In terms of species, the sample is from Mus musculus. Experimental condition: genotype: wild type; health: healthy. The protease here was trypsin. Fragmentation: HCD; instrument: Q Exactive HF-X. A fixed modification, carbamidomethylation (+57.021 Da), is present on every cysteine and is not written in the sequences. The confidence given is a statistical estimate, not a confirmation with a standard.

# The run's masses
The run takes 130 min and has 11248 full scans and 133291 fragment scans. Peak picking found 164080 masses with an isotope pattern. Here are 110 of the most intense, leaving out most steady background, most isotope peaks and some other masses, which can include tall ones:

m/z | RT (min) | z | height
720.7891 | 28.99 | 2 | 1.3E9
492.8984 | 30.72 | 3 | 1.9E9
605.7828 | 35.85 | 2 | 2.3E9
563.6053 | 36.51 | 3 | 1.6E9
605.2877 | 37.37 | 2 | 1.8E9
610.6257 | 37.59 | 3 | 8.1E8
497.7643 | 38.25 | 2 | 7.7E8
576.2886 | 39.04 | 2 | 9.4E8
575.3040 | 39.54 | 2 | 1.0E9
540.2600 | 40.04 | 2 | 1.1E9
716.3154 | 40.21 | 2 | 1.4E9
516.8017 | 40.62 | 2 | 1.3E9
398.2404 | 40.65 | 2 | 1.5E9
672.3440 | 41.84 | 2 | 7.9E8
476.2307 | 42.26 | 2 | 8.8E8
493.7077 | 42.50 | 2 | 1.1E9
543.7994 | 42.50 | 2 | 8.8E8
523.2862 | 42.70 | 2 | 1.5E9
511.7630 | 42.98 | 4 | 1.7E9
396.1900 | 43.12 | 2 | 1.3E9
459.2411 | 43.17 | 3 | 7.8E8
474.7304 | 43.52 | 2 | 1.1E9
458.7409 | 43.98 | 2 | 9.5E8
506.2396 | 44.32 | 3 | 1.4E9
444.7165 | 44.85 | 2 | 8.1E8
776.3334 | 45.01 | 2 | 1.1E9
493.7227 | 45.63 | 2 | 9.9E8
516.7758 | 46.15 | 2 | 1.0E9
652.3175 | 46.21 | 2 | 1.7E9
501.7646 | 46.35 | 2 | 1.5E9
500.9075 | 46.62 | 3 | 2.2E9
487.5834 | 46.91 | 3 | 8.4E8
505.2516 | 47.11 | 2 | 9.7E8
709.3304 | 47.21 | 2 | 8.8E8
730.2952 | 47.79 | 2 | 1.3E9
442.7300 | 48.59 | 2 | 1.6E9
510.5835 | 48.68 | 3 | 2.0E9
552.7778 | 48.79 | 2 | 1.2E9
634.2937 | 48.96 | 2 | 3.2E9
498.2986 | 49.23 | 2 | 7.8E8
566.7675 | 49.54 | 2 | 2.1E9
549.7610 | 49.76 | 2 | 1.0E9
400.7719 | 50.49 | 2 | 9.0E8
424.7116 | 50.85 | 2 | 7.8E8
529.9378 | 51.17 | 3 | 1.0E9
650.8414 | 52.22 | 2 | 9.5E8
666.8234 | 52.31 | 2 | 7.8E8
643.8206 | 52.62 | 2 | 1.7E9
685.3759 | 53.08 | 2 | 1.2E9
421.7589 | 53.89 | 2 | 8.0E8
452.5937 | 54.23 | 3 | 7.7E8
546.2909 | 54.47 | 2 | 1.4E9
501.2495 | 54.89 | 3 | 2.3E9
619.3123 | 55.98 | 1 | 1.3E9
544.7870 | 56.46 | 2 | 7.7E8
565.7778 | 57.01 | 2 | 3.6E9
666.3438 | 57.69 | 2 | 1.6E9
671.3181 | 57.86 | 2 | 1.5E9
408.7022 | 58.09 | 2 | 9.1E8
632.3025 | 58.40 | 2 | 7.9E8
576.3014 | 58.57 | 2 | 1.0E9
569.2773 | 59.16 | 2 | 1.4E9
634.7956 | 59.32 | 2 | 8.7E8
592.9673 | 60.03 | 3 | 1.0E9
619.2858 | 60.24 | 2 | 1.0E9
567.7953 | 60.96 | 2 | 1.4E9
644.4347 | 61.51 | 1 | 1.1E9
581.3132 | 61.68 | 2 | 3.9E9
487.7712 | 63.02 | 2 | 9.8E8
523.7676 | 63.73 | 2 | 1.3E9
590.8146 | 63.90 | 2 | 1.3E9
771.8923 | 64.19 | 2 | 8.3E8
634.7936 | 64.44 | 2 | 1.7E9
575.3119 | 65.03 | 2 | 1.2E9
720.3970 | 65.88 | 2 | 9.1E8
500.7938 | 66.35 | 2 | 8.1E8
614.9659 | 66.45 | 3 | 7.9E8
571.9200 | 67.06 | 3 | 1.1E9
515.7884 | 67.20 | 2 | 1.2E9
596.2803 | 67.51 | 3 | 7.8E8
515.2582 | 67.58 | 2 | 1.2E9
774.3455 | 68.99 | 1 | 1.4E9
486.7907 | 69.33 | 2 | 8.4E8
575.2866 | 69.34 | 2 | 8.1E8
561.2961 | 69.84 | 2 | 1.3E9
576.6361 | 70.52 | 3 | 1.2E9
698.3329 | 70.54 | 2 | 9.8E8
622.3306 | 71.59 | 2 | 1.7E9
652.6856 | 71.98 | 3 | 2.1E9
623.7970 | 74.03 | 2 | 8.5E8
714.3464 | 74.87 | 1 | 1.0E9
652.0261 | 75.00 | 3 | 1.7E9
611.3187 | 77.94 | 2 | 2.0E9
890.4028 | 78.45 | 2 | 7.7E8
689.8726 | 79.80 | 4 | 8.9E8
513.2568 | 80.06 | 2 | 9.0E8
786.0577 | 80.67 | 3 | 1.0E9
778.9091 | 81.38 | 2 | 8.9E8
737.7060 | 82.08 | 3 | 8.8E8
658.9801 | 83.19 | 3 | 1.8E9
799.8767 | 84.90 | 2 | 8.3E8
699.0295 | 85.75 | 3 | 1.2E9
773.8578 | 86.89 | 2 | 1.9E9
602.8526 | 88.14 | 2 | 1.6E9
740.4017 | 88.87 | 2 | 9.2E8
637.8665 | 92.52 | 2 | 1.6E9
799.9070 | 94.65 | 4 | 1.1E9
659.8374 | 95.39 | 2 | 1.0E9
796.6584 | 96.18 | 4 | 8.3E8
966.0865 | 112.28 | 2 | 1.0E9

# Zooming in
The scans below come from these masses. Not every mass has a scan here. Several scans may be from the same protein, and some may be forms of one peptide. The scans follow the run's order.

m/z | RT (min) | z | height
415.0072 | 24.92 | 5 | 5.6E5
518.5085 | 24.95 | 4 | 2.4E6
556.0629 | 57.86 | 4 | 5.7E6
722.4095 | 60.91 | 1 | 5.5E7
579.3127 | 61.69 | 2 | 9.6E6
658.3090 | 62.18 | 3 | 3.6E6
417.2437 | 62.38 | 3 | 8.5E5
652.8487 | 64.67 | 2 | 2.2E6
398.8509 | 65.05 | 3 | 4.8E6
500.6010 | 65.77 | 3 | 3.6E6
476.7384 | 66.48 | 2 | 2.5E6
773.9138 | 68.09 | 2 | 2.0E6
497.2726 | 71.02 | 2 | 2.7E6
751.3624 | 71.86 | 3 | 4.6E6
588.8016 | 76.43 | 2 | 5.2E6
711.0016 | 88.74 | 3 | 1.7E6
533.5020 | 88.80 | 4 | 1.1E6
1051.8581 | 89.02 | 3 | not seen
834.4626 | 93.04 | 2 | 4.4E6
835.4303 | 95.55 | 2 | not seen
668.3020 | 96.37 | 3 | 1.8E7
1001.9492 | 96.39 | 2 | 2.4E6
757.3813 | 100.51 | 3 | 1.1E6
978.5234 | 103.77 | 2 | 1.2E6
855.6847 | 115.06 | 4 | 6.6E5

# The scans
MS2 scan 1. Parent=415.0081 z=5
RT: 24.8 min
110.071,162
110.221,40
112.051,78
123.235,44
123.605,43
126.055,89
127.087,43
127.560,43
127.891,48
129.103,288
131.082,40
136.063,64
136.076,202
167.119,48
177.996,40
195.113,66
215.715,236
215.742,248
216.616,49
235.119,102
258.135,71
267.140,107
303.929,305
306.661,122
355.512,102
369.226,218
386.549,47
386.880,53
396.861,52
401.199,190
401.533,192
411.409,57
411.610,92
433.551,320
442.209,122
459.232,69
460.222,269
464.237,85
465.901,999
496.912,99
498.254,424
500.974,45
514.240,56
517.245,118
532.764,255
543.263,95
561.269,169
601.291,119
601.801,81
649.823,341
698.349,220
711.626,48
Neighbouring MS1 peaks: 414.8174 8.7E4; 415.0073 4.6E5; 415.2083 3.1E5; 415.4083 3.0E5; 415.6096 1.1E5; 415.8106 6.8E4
First choice: EGKYTPPPHHSGREEPRP
Chance of being right: 0.90
Marked peaks: 369.226 y3, 464.237 y8++, 532.764 y9++, 355.512 y9+++, 601.291 y10++, 401.199 y10+++, 649.823 y11++, 433.551 y11+++, 698.349 y12++, 465.901 y12+++, 498.254 y13+++, 460.222 b4-H2O, 561.269 b5-H2O, 411.409 precursor-H2O^5, 167.119 internal PP-CO, 195.113 internal PP, 235.119 internal PH, 110.071 immonium H, 136.076 immonium Y, 401.533 y10+++ isotope, 411.610 precursor-H2O^5 isotope

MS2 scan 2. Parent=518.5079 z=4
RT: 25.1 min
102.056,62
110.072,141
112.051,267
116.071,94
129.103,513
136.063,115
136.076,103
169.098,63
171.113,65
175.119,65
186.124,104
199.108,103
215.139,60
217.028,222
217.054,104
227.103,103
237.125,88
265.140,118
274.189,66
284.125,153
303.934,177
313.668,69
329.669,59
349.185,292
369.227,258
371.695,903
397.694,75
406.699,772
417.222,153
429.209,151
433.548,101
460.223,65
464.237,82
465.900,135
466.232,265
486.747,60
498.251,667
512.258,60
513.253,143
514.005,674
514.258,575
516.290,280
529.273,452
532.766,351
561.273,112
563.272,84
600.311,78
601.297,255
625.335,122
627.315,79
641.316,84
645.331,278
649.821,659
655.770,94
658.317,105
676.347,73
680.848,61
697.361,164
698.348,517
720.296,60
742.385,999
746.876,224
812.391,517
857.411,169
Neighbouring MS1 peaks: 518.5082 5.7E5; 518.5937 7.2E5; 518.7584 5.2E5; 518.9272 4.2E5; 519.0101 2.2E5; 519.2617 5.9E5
Same neutral mass as scan 1, in a different charge state and at about the same time. Shared peaks include scan 1's y8++, y9++, y10++, y11++, y11+++, y12++, y12+++ and y13+++.
First choice: EGKYTPPPHHSGREEPRP
Chance of being right: 0.99
Marked peaks: 116.071 y1, 369.227 y3, 627.315 y5, 464.237 y8++, 532.766 y9++, 601.297 y10++, 649.821 y11++, 433.548 y11+++, 698.348 y12++, 465.900 y12+++, 746.876 y13++, 498.251 y13+++, 641.316 y11-NH3++, 460.223 b4-H2O, 561.273 b5-H2O, 658.317 b6-H2O, 329.669 b6-H2O++, 102.056 a1, 514.005 precursor-H2O++++, 514.258 precursor-NH3++++, 349.185 internal GKY, 110.072 immonium H, 136.076 immonium Y

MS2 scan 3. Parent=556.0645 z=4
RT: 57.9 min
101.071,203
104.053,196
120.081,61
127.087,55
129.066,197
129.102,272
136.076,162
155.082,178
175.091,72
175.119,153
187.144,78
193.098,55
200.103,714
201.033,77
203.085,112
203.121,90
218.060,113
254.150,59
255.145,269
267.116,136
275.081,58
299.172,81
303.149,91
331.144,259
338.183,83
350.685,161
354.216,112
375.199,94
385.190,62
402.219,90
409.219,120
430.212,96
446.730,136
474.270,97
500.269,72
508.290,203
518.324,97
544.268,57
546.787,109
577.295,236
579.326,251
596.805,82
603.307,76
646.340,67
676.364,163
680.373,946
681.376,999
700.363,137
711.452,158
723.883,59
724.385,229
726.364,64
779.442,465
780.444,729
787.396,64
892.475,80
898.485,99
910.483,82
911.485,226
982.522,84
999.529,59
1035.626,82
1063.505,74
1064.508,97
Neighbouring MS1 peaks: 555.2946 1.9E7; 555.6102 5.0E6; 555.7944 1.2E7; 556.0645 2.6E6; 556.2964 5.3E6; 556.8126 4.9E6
First choice: MYQSRPGPVAVPVQPTRPIK
Chance of being right: 0.60
Marked peaks: 711.452 y6, 1035.626 y9, 518.324 y9++, 544.268 b10++, 129.102 y1-H2O, 267.116 a2, 101.071 immonium Q, 104.053 immonium M, 136.076 immonium Y
Apparently also in the isolation window: GAAMVTAVAYR, 2+, precursor 555.29. Ions: 129.066 b2, 175.119 y1, 200.103 b3, 331.144 b4, 338.183 y2, 409.219 y3, 430.212 b5, 508.290 y4, 579.326 y5, 680.373 y6, 779.442 y7, 910.483 y8

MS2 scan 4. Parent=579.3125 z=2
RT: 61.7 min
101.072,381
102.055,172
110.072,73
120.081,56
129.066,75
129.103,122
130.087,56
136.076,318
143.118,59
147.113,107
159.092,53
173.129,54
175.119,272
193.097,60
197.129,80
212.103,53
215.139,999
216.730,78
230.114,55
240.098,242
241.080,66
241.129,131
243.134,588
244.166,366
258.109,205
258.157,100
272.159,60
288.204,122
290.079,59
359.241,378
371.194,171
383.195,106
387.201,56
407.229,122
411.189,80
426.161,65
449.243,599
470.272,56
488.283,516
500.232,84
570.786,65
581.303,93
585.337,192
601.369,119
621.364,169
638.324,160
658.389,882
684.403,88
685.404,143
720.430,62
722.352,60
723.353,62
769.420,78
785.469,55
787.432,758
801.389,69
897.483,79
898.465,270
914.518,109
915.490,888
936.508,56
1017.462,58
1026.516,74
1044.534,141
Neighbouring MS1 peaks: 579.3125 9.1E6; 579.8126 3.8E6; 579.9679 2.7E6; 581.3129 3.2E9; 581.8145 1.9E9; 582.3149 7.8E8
First choice: LEQEGLEALR
Chance of being right: 0.99
Marked peaks: 175.119 y1, 288.204 y2, 359.241 y3, 488.283 y4, 601.369 y5, 658.389 y6, 787.432 y7, 915.490 y8, 1044.534 y9, 243.134 b2, 371.194 b3, 500.232 b4, 470.272 y4-H2O, 769.420 y7-H2O, 897.483 y8-H2O, 898.465 y8-NH3, 449.243 y8-H2O++, 1026.516 y9-H2O, 215.139 a2, 230.114 internal EQ-CO, 240.098 internal EQ-H2O, 258.109 internal EQ, 101.072 immonium Q, 102.055 immonium E
Apparently also in the isolation window: TRPPEGYDTVTLYPK, 3+, precursor 579.63. Ions: 147.113 y1, 244.166 y2, 258.157 b2, 407.229 y3, 581.303 b5, 621.364 y5, 638.324 b6, 720.430 y6, 801.389 b7, 936.508 y8, 1017.462 b9

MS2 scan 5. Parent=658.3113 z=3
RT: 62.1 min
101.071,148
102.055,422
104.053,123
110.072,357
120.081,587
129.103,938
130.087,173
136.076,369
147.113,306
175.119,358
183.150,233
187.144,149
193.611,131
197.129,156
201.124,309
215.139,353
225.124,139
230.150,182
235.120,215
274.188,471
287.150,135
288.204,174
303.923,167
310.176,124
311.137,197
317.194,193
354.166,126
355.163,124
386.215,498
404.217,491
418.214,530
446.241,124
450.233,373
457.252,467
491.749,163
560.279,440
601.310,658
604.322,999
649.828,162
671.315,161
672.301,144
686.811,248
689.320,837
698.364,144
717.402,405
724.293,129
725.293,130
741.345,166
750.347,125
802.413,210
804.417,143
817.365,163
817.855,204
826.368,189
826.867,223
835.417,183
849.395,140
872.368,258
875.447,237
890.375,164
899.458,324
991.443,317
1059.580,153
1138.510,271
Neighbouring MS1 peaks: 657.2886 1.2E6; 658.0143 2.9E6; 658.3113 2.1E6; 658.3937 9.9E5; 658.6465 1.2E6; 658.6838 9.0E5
First choice: FRPAEPHFTSDGSSFYK
Chance of being right: 0.99
Marked peaks: 147.113 y1, 310.176 y2, 457.252 y3, 991.443 y9, 1138.510 y10, 686.811 y12++, 601.310 b5, 698.364 b6, 835.417 b7, 418.214 b7++, 491.749 b8++, 129.103 y1-H2O, 130.087 y1-NH3, 671.315 y6-NH3, 872.368 y8-H2O, 826.368 y15-H2O++, 826.867 y15-NH3++, 287.150 b2-NH3, 102.055 immonium E, 110.072 immonium H, 120.081 immonium F, 136.076 immonium Y

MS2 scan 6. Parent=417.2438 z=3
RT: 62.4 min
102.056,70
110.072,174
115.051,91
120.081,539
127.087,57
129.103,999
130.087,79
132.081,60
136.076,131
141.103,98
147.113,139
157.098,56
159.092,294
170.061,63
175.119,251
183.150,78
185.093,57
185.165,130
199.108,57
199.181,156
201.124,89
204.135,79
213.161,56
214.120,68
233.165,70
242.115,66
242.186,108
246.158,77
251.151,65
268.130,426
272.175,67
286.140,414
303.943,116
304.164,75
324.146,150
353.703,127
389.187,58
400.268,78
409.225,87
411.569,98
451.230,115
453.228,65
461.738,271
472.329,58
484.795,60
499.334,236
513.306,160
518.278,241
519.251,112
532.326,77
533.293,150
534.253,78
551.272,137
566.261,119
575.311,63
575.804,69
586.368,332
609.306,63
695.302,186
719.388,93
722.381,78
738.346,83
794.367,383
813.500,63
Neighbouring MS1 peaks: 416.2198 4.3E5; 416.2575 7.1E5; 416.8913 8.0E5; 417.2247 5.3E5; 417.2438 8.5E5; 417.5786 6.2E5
First choice: WHLNLSVRPK
Chance of being right: 0.99
Marked peaks: 147.113 y1, 400.268 y3, 499.334 y4, 586.368 y5, 813.500 y7, 532.326 y9++, 324.146 b2, 551.272 b4, 129.103 y1-H2O, 130.087 y1-NH3, 534.253 b4-NH3, 411.569 precursor-NH3+++, 110.072 immonium H, 159.092 immonium W
Apparently also in the isolation window: GGVLKVEDFER, 3+, precursor 416.89. Ions: 115.051 b2, 175.119 y1, 214.120 b3, 304.164 y2, 451.230 y3, 566.261 y4, 695.302 y5, 794.367 y6

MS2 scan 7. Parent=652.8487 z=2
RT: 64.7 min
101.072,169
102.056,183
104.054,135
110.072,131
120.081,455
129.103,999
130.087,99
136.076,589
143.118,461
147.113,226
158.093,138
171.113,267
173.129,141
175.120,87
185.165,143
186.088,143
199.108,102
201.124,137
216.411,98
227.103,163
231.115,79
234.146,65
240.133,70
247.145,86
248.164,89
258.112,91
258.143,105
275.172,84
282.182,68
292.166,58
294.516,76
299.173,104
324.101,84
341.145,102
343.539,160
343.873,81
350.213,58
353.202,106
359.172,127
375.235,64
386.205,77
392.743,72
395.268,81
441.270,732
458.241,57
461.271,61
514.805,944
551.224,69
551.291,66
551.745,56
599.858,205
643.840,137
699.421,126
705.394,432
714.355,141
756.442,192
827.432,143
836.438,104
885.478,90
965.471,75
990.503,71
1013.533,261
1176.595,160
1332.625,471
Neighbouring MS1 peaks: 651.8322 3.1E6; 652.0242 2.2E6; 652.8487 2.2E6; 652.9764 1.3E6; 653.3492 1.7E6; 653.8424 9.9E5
First choice: KYSVLYFEQK
Chance of being right: 0.99
Marked peaks: 147.113 y1, 275.172 y2, 714.355 y5, 827.432 y6, 1013.533 y8, 1176.595 y9, 292.166 b2, 129.103 y1-H2O, 130.087 y1-NH3, 258.143 y2-NH3, 386.205 y3-H2O, 643.840 precursor-H2O++, 101.072 immonium Q, 102.056 immonium E, 120.081 immonium F, 136.076 immonium Y

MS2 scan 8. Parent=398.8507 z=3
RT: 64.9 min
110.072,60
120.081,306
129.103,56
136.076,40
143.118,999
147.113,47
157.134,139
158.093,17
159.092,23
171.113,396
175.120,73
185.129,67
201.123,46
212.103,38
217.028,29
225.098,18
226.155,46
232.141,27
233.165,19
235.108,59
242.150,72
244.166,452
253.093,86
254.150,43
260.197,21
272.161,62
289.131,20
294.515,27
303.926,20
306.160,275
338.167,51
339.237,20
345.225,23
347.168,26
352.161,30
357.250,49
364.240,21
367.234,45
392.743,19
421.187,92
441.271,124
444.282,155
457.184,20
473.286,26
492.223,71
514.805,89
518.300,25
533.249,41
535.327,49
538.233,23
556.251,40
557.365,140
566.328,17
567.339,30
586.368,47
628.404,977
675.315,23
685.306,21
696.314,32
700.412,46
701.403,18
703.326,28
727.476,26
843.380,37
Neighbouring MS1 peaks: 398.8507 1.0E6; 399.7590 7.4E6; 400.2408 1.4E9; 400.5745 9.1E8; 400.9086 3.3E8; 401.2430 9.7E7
First choice: VDHFGFADMR
Chance of being right: 0.99
Marked peaks: 175.120 y1, 306.160 y2, 421.187 y3, 492.223 y4, 696.314 y6, 843.380 y7, 352.161 b3, 556.251 b5, 703.326 b6, 158.093 y1-NH3, 289.131 y2-NH3, 538.233 b5-H2O, 685.306 b6-H2O, 110.072 immonium H, 120.081 immonium F

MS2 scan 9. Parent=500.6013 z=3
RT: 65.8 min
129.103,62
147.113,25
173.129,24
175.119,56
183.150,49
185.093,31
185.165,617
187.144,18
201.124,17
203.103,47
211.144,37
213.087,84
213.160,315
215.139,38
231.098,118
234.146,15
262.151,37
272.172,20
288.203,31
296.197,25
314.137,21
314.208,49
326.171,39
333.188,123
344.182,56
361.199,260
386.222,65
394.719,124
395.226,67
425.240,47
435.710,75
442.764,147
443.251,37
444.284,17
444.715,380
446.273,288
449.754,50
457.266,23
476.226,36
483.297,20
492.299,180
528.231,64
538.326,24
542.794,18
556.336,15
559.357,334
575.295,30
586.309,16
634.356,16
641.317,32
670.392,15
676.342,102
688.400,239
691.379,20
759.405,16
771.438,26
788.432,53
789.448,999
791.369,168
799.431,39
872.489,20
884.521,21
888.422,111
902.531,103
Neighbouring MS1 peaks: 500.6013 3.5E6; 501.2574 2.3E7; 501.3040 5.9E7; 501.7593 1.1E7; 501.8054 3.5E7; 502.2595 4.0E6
First choice: VTQSPSFHLDQLK
Chance of being right: 0.90
Marked peaks: 147.113 y1, 542.794 y9++, 586.309 y10++, 201.124 b2, 129.103 y1-H2O, 173.129 a2
Apparently also in the isolation window: VLTEIIASR, 2+, precursor 501.30. Ions: 175.119 y1, 213.160 b2, 262.151 y2, 314.208 b3, 333.188 y3, 443.251 b4, 446.273 y4, 556.336 b5, 559.357 y5, 688.400 y6, 789.448 y7, 902.531 y8

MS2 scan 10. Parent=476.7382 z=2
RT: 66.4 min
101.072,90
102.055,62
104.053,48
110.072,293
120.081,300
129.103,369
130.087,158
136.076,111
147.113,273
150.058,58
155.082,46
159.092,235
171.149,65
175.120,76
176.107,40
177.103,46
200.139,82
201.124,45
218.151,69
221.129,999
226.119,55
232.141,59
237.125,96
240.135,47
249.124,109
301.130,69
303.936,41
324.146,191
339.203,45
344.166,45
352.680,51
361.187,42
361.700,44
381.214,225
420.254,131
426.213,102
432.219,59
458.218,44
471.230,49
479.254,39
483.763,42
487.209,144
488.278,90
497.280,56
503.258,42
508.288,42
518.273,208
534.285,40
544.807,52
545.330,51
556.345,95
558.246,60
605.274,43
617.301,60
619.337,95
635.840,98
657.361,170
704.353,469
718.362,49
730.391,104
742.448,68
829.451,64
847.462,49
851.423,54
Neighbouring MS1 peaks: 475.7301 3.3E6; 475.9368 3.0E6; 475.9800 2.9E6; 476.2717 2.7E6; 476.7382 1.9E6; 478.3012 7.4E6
First choice: TFGEEIEK
Chance of being right: 0.90
Marked peaks: 147.113 y1, 518.273 y4, 704.353 y6, 352.680 y6++, 851.423 y7, 426.213 y7++, 249.124 b2, 129.103 y1-H2O, 130.087 y1-NH3, 344.166 y6-NH3++, 221.129 a2, 102.055 immonium E, 120.081 immonium F

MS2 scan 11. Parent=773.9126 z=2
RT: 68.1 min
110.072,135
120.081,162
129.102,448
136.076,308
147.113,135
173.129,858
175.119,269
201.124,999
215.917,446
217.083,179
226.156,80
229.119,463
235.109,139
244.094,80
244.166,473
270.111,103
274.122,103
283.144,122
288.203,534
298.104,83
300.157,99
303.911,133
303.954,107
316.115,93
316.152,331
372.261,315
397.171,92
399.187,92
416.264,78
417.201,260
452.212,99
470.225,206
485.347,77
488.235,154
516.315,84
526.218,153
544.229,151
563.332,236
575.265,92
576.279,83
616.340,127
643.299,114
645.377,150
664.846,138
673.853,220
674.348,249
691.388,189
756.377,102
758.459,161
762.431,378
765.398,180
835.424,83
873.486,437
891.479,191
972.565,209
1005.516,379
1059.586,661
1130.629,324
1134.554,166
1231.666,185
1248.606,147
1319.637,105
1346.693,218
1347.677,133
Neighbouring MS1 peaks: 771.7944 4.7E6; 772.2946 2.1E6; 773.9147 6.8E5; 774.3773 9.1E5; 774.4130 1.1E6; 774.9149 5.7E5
First choice: SLDTASVDLCIKPK
Chance of being right: 0.99
Marked peaks: 147.113 y1, 244.166 y2, 372.261 y3, 485.347 y4, 645.377 y5, 758.459 y6, 873.486 y7, 972.565 y8, 1059.586 y9, 1130.629 y10, 1231.666 y11, 616.340 y11++, 1346.693 y12, 673.853 y12++, 201.124 b2, 316.152 b3, 417.201 b4, 488.235 b5, 575.265 b6, 129.102 y1-H2O, 226.156 y2-H2O, 664.846 y12-H2O++, 399.187 b4-H2O, 470.225 b5-H2O, 173.129 a2, 765.398 precursor-NH3++, 217.083 internal DT, 274.122 internal LC
Apparently also in the isolation window: DIANENEAQFQIR, 2+, precursor 774.38. Ions: 175.119 y1, 229.119 b2, 288.203 y2, 300.157 b3, 416.264 y3, 563.332 y4, 691.388 y5, 762.431 y6, 1005.516 y8, 1134.554 y9, 1248.606 y10, 1319.637 y11

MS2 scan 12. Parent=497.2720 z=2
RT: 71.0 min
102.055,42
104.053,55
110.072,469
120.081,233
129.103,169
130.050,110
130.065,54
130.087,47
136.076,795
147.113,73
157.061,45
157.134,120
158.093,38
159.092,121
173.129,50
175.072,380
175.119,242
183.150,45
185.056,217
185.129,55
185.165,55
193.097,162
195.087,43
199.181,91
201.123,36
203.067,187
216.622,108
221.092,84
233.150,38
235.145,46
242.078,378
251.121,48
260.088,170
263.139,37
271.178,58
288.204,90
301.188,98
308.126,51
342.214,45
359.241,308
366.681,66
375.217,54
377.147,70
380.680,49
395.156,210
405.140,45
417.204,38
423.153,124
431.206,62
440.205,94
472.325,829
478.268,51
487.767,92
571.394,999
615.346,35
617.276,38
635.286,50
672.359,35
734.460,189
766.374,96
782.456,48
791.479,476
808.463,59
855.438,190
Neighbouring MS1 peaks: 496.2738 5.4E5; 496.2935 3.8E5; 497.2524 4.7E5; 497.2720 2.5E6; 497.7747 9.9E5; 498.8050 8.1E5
First choice: DSGYVIALR
Chance of being right: 0.99
Marked peaks: 175.119 y1, 288.204 y2, 359.241 y3, 472.325 y4, 571.394 y5, 734.460 y6, 791.479 y7, 203.067 b2, 260.088 b3, 423.153 b4, 158.093 y1-NH3, 271.178 y2-NH3, 342.214 y3-NH3, 185.056 b2-H2O, 242.078 b3-H2O, 405.140 b4-H2O, 175.072 a2, 395.156 a4, 157.134 internal IA-CO, 185.129 internal IA, 193.097 internal GY-CO, 221.092 internal GY, 235.145 internal YV-CO, 263.139 internal YV, 308.126 internal SGY, 136.076 immonium Y

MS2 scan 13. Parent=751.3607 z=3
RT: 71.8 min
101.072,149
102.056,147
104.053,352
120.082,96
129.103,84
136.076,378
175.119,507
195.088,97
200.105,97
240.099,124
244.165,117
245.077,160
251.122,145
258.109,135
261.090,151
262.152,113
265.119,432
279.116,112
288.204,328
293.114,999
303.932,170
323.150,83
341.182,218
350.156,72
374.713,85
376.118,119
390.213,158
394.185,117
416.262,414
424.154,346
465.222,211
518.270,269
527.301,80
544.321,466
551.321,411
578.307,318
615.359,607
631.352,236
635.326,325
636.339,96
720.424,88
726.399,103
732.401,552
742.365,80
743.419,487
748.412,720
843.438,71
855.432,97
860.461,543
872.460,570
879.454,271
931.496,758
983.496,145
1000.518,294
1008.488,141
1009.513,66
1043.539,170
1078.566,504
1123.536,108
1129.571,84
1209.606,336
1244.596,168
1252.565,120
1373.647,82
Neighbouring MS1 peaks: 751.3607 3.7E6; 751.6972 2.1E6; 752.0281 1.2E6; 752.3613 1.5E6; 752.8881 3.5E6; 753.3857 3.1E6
First choice: GHQAALGLMEDEQEQAQQLR
Chance of being right: 0.99
Marked peaks: 175.119 y1, 288.204 y2, 416.262 y3, 544.321 y4, 615.359 y5, 743.419 y6, 872.460 y7, 1000.518 y8, 1129.571 y9, 1244.596 y10, 195.088 b2, 323.150 b3, 394.185 b4, 465.222 b5, 578.307 b6, 635.326 b7, 748.412 b8, 374.713 b8++, 879.454 b9, 1008.488 b10, 1252.565 b12, 855.432 y7-NH3, 983.496 y8-NH3, 200.105 internal QA, 240.099 internal EQ-H2O, 245.077 internal ED, 258.109 internal EQ, 261.090 internal ME, 376.118 internal MED, 101.072 immonium Q, 102.056 immonium E, 104.053 immonium M

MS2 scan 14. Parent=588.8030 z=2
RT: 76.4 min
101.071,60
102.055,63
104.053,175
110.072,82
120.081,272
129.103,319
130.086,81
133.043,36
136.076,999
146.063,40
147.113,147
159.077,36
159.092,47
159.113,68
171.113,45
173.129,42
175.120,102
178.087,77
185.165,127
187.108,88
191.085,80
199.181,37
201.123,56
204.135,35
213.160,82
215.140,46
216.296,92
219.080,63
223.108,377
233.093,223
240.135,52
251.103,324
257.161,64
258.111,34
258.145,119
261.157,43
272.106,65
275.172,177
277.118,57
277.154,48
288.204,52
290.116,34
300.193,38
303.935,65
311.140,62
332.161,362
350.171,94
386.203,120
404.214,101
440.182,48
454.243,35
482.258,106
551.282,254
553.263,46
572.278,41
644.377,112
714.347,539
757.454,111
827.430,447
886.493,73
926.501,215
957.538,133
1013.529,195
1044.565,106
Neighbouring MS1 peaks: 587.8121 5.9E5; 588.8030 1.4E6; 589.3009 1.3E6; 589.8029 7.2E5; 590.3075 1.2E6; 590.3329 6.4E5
Against scan 7, the neutral mass is about 128.09 Da lighter. Shared peaks include scan 7's y1, y2, y5, y6 and y8.
First choice: YSVLYFEQK
Chance of being right: 0.99
Marked peaks: 147.113 y1, 275.172 y2, 404.214 y3, 551.282 y4, 714.347 y5, 827.430 y6, 926.501 y7, 1013.529 y8, 251.103 b2, 350.171 b3, 129.103 y1-H2O, 130.086 y1-NH3, 257.161 y2-H2O, 258.145 y2-NH3, 386.203 y3-H2O, 233.093 b2-H2O, 332.161 b3-H2O, 223.108 a2, 159.113 internal SV-CO, 185.165 internal VL-CO, 187.108 internal SV, 213.160 internal VL, 258.111 internal EQ, 277.118 internal FE, 277.154 internal LY, 300.193 internal SVL, 311.140 internal YF, 440.182 internal YFE, 553.263 internal LYFE, 101.071 immonium Q, 102.055 immonium E, 120.081 immonium F, 136.076 immonium Y

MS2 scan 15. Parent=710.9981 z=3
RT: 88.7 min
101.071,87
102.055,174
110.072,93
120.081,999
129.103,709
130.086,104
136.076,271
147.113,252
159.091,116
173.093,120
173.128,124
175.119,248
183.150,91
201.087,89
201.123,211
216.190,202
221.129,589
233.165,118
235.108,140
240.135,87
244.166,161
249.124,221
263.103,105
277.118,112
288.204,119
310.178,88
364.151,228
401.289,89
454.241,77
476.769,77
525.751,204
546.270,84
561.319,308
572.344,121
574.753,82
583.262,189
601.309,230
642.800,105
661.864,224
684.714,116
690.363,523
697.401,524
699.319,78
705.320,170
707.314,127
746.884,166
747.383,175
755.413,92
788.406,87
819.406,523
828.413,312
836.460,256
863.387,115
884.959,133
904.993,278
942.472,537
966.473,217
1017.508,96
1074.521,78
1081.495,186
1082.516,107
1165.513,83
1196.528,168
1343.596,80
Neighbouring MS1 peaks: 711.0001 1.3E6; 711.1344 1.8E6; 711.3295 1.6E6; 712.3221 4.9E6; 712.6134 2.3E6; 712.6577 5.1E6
First choice: KECKIEFDDFEECLLR
Chance of being right: 0.99
Marked peaks: 175.119 y1, 288.204 y2, 401.289 y3, 561.319 y4, 690.363 y5, 819.406 y6, 966.473 y7, 1081.495 y8, 1196.528 y9, 1343.596 y10, 546.270 b4, 788.406 b6, 525.751 b8++, 1165.513 b9, 583.262 b9++, 240.135 b2-H2O, 574.753 b9-NH3++, 705.320 precursor-NH3+++, 102.055 immonium E, 120.081 immonium F

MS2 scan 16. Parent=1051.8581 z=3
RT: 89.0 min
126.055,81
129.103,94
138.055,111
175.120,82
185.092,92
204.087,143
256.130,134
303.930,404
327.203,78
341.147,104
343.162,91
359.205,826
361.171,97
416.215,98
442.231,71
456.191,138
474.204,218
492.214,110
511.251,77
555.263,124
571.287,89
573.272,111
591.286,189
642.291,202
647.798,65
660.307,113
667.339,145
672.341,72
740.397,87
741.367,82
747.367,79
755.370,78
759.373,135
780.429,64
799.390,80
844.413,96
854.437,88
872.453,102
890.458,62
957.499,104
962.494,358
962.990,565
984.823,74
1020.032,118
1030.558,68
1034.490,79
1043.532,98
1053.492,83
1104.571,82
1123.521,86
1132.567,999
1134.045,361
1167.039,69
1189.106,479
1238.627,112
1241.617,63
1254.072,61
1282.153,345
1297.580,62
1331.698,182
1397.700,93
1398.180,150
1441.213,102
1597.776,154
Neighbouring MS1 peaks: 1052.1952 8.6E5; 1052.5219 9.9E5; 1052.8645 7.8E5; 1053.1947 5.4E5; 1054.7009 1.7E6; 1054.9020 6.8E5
First choice: TTASMVSVLPQDPTKPCVHFLTATPDPSR
Chance of being right: 0.90
Marked peaks: 175.120 y1, 359.205 y3, 571.287 y5, 672.341 y6, 844.413 y8, 957.499 y9, 1104.571 y10, 1241.617 y11, 1597.776 y14, 799.390 y14++, 962.494 y17++, 1132.567 y20++, 1189.106 y21++, 1238.627 y22++, 1282.153 y23++, 1331.698 y24++, 361.171 b4, 492.214 b5, 591.286 b6, 890.458 b9, 1398.180 b26++, 854.437 y15-H2O++, 185.092 b2-H2O, 256.130 b3-H2O, 343.162 b4-H2O, 474.204 b5-H2O, 573.272 b6-H2O, 660.307 b7-H2O, 759.373 b8-H2O, 872.453 b9-H2O, 327.203 internal PTK, 341.147 internal PQD, 442.231 internal DPTK, 667.339 internal PQDPTK, 962.990 y17++ isotope

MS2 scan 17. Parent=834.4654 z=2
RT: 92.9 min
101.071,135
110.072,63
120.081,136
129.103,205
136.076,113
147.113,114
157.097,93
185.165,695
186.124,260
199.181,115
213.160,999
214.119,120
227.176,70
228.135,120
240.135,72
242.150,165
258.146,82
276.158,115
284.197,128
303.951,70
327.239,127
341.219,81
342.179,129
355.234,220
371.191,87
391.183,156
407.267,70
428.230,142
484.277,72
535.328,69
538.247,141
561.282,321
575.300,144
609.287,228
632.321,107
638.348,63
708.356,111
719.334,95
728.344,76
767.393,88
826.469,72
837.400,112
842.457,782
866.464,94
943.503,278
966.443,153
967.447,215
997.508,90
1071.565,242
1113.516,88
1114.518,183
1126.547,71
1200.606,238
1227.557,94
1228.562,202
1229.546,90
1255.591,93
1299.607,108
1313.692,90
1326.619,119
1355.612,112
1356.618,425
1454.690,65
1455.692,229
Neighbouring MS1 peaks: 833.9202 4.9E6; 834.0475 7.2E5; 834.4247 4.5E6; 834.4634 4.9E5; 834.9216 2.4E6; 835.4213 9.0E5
First choice: LLGALEQTPLAPMASR
Chance of being right: 0.99
Marked peaks: 561.282 y5, 632.321 y6, 842.457 y8, 943.503 y9, 1071.565 y10, 1200.606 y11, 1313.692 y12, 227.176 b2, 284.197 b3, 355.234 b4, 826.469 b8, 199.181 a2, 327.239 a4, 242.150 internal LGA, 371.191 internal LEQ, 101.071 immonium Q
Apparently also in the isolation window: VLVGANFEEVAFDEK, 2+, precursor 833.92. Ions: 147.113 y1, 213.160 b2, 276.158 y2, 391.183 y3, 609.287 y5, 708.356 y6, 837.400 y7, 966.443 y8, 1113.516 y9, 1227.557 y10, 1355.612 y12, 1454.690 y13

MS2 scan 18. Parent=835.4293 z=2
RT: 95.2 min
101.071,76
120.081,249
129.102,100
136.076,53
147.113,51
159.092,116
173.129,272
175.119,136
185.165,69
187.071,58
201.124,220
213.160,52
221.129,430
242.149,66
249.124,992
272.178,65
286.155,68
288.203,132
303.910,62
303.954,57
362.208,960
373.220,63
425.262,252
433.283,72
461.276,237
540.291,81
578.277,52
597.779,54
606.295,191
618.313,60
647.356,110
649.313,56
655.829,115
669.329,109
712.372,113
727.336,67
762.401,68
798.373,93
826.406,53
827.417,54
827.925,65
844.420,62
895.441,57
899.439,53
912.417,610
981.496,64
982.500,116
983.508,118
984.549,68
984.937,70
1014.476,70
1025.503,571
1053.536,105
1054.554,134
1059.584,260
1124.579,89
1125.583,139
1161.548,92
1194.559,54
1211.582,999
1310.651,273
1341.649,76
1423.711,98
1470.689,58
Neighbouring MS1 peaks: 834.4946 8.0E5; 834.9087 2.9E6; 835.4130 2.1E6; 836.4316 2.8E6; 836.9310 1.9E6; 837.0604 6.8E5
First choice: no confident match

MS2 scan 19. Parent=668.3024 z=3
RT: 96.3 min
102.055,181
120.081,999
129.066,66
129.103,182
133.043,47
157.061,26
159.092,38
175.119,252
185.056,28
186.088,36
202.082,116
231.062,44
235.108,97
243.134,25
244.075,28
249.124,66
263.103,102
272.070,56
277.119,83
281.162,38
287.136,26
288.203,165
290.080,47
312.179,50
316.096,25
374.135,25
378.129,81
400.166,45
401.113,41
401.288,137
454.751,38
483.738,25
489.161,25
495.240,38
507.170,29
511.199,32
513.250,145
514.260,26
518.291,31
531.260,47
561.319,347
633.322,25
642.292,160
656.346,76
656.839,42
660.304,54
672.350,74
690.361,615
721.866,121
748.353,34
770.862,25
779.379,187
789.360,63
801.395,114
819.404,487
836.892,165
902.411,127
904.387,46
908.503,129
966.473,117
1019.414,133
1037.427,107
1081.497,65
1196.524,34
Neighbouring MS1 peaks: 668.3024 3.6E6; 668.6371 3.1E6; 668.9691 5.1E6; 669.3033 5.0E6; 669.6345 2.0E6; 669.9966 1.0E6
Relative to scan 15, the neutral mass is about 128.09 Da lighter. The peaks in common include that scan's y2, y3, y4, y5, y6, y7, y8 and y9. Shifted by that mass: that scan's b6 to 660.304 (b5 here), b9 to 1037.427 (b8 here).
First choice: ECKIEFDDFEECLLR
Chance of being right: 0.99
Marked peaks: 175.119 y1, 288.203 y2, 401.288 y3, 561.319 y4, 281.162 y4++, 690.361 y5, 819.404 y6, 966.473 y7, 483.738 y7++, 1081.497 y8, 1196.524 y9, 290.080 b2, 531.260 b4, 660.304 b5, 1037.427 b8, 672.350 y5-H2O, 801.395 y6-H2O, 272.070 b2-H2O, 400.166 b3-H2O, 513.250 b4-H2O, 642.292 b5-H2O, 789.360 b6-H2O, 904.387 b7-H2O, 1019.414 b8-H2O, 102.055 a1, 231.062 internal DD, 235.108 internal FD-CO, 243.134 internal IE, 249.124 internal EF-CO, 263.103 internal FD, 277.119 internal EF, 378.129 internal FDD, 507.170 internal EFDD, 120.081 immonium F, 133.043 immonium C(cam)

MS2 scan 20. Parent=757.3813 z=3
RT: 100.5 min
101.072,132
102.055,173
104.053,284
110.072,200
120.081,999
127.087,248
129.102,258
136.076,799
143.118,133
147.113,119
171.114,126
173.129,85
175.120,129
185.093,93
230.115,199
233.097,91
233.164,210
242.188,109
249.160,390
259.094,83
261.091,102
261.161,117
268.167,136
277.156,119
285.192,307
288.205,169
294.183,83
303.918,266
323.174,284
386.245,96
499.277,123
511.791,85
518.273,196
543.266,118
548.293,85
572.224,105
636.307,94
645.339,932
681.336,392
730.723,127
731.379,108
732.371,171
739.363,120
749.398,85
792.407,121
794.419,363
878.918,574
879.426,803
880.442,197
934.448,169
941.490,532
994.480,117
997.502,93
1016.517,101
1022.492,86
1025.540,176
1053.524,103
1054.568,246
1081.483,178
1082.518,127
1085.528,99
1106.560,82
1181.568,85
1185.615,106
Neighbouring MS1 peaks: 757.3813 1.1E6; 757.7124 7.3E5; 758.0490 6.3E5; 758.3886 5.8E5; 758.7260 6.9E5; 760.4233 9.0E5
First choice: LK[Carbamyl]TQPTDEEMLFIYSHFK
Chance of being right: 0.70
Close rivals: [Carbamyl]-LKTQPTDEEMLFIYSHFK - 0.15
Marked peaks, assuming the first: 147.113 y1, 294.183 y2, 518.273 y4, 681.336 y5, 794.419 y6, 941.490 y7, 1054.568 y8, 1185.615 y9, 878.918 y14++, 285.192 b2, 386.245 b3, 1085.528 b9, 543.266 b9++, 129.102 y1-H2O, 277.156 y2-NH3, 934.448 y15-NH3++, 268.167 b2-NH3, 230.115 internal TQ, 233.097 internal EM-CO, 233.164 internal LF-CO, 259.094 internal EE, 261.091 internal EM, 261.161 internal LF, 572.224 internal PTDEE, 101.072 immonium Q, 102.055 immonium E, 104.053 immonium M, 110.072 immonium H, 120.081 immonium F, 136.076 immonium Y, 879.426 y14++ isotope

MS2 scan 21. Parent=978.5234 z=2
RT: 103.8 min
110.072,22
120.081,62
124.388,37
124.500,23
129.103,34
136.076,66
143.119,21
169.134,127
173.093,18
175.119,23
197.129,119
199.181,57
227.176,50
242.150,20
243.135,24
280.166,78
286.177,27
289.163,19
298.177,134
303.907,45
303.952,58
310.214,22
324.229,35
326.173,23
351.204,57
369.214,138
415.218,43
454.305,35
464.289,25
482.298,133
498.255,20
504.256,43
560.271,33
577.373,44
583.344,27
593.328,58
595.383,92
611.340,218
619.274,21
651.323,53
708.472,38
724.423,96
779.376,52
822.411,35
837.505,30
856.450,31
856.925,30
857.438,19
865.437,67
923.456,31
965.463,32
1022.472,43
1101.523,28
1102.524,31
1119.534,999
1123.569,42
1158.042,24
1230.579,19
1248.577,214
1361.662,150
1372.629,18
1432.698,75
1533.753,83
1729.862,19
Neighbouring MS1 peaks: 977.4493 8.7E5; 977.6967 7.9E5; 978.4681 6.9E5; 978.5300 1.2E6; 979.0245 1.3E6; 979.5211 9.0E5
First choice: LLPVTALEPGWQFGSAGGR
Chance of being right: 0.99
Marked peaks: 175.119 y1, 289.163 y3, 504.256 y6, 651.323 y7, 779.376 y8, 965.463 y9, 1022.472 y10, 1119.534 y11, 560.271 y11++, 1248.577 y12, 1361.662 y13, 1432.698 y14, 1533.753 y15, 1729.862 y17, 865.437 y17++, 227.176 b2, 324.229 b3, 595.383 b6, 708.472 b7, 837.505 b8, 1101.523 y11-H2O, 1230.579 y12-H2O, 856.925 y17-NH3++, 577.373 b6-H2O, 199.181 a2, 169.134 internal PV-CO, 173.093 internal TA, 197.129 internal PV, 243.135 internal LE, 280.166 internal PVT-H2O, 286.177 internal TAL, 298.177 internal PVT, 310.214 internal LPV, 369.214 internal PVTA, 415.218 internal TALE, 482.298 internal PVTAL, 611.340 internal PVTALE, 120.081 immonium F, 1102.524 y11-H2O isotope

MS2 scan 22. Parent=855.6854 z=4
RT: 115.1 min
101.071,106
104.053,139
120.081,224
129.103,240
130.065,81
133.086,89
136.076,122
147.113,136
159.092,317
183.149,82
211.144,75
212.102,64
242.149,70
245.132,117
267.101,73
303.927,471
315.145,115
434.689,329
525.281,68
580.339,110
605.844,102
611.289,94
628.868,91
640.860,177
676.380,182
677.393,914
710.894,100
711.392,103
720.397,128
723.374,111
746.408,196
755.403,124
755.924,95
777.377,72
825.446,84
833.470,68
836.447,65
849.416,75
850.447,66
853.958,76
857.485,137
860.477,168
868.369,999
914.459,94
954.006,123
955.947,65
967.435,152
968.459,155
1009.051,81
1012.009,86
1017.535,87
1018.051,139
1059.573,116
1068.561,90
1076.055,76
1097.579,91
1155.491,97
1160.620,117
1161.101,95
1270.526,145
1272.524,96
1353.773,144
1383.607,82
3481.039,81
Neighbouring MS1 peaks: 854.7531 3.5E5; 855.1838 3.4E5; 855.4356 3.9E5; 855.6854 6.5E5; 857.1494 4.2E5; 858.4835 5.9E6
First choice: MKYPHIVVGALAASAPIWQLDGMVPCGEFMK picked at isotope +3
Chance of being right: 0.85
Marked peaks: 147.113 y1, 611.289 y5, 868.369 y7, 434.689 y7++, 967.435 y8, 1155.491 y10, 1270.526 y11, 1383.607 y12, 212.102 b3++, 640.860 b12++, 676.380 b13++, 755.403 b15++, 860.477 b17++, 1017.535 b19++, 850.447 b24+++, 129.103 y1-H2O, 710.894 b14-H2O++, 711.392 b14-NH3++, 746.408 b15-H2O++, 1009.051 b19-NH3++, 183.149 internal PI-CO, 211.144 internal PI, 242.149 internal QL, 315.145 internal WQ, 525.281 internal PIWQ, 101.071 immonium Q, 104.053 immonium M, 120.081 immonium F, 136.076 immonium Y, 159.092 immonium W

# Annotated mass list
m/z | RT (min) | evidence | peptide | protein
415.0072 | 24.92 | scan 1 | EGKYTPPPHHSGREEPRP | Ndufs5
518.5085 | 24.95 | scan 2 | EGKYTPPPHHSGREEPRP | Ndufs5
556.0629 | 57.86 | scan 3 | MYQSRPGPVAVPVQPTRPIK (uncertain) | Myo15b, if the peptide is right
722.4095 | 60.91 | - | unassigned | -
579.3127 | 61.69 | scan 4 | LEQEGLEALR | Scrn2
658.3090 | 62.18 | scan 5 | FRPAEPHFTSDGSSFYK | Dpp4
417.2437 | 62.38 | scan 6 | WHLNLSVRPK | Rabgap1
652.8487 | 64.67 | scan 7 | KYSVLYFEQK | Prcp
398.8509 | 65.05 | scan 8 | VDHFGFADMR | Prcp
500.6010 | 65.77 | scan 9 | VTQSPSFHLDQLK | Myo15b
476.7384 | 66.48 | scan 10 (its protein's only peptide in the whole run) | TFGEEIEK | Mx1 (rests on one peptide)
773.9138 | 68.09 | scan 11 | SLDTASVDLCIKPK | Tmlhe
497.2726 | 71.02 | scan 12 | DSGYVIALR | Myo15b
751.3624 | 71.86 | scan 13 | GHQAALGLMEDEQEQAQQLR | Scrn2
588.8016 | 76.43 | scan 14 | YSVLYFEQK | Prcp
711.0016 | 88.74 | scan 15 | KECKIEFDDFEECLLR | Ndufs5
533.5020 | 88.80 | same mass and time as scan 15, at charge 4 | KECKIEFDDFEECLLR | Ndufs5
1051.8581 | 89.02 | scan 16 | TTASMVSVLPQDPTKPCVHFLTATPDPSR | Scrn2
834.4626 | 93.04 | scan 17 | LLGALEQTPLAPMASR | Myo15b
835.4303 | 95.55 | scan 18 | unassigned | -
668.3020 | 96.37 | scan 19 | ECKIEFDDFEECLLR | Ndufs5
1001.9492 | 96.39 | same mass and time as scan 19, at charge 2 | ECKIEFDDFEECLLR | Ndufs5
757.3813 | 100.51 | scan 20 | LK[Carbamyl]TQPTDEEMLFIYSHFK (site uncertain) | Dbi
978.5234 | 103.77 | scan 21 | LLPVTALEPGWQFGSAGGR | Myo15b
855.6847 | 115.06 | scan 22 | MKYPHIVVGALAASAPIWQLDGMVPCGEFMK picked at isotope +3 | Prcp

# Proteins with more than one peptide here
- Scans 1, 2, 15 and 19: 3 peptides of NADH dehydrogenase [ubiquinone] iron-sulfur protein 5 (Ndufs5, Q99LY9). These scans cover residues 54-69 and 89-106 of its 106 residues.
- Scans 4, 13 and 16: 3 peptides of Secernin-2 (Scrn2, Q8VCA8). These scans cover residues 285-313, 361-380 and 386-395 of its 425 residues.
- Scans 7, 8, 14 and 22: 4 peptides of Lysosomal Pro-X carboxypeptidase (Prcp, Q7TMR0). These scans cover residues 45-64 and 188-218 of its 491 residues.
- Scans 9, 12, 17 and 21: 4 peptides of Myosin XVB (Myo15b, I7HPW8). These scans cover residues 1615-1630, 2364-2376, 2430-2438 and 2458-2476 of its 3033 residues. Scan 3 may belong here too.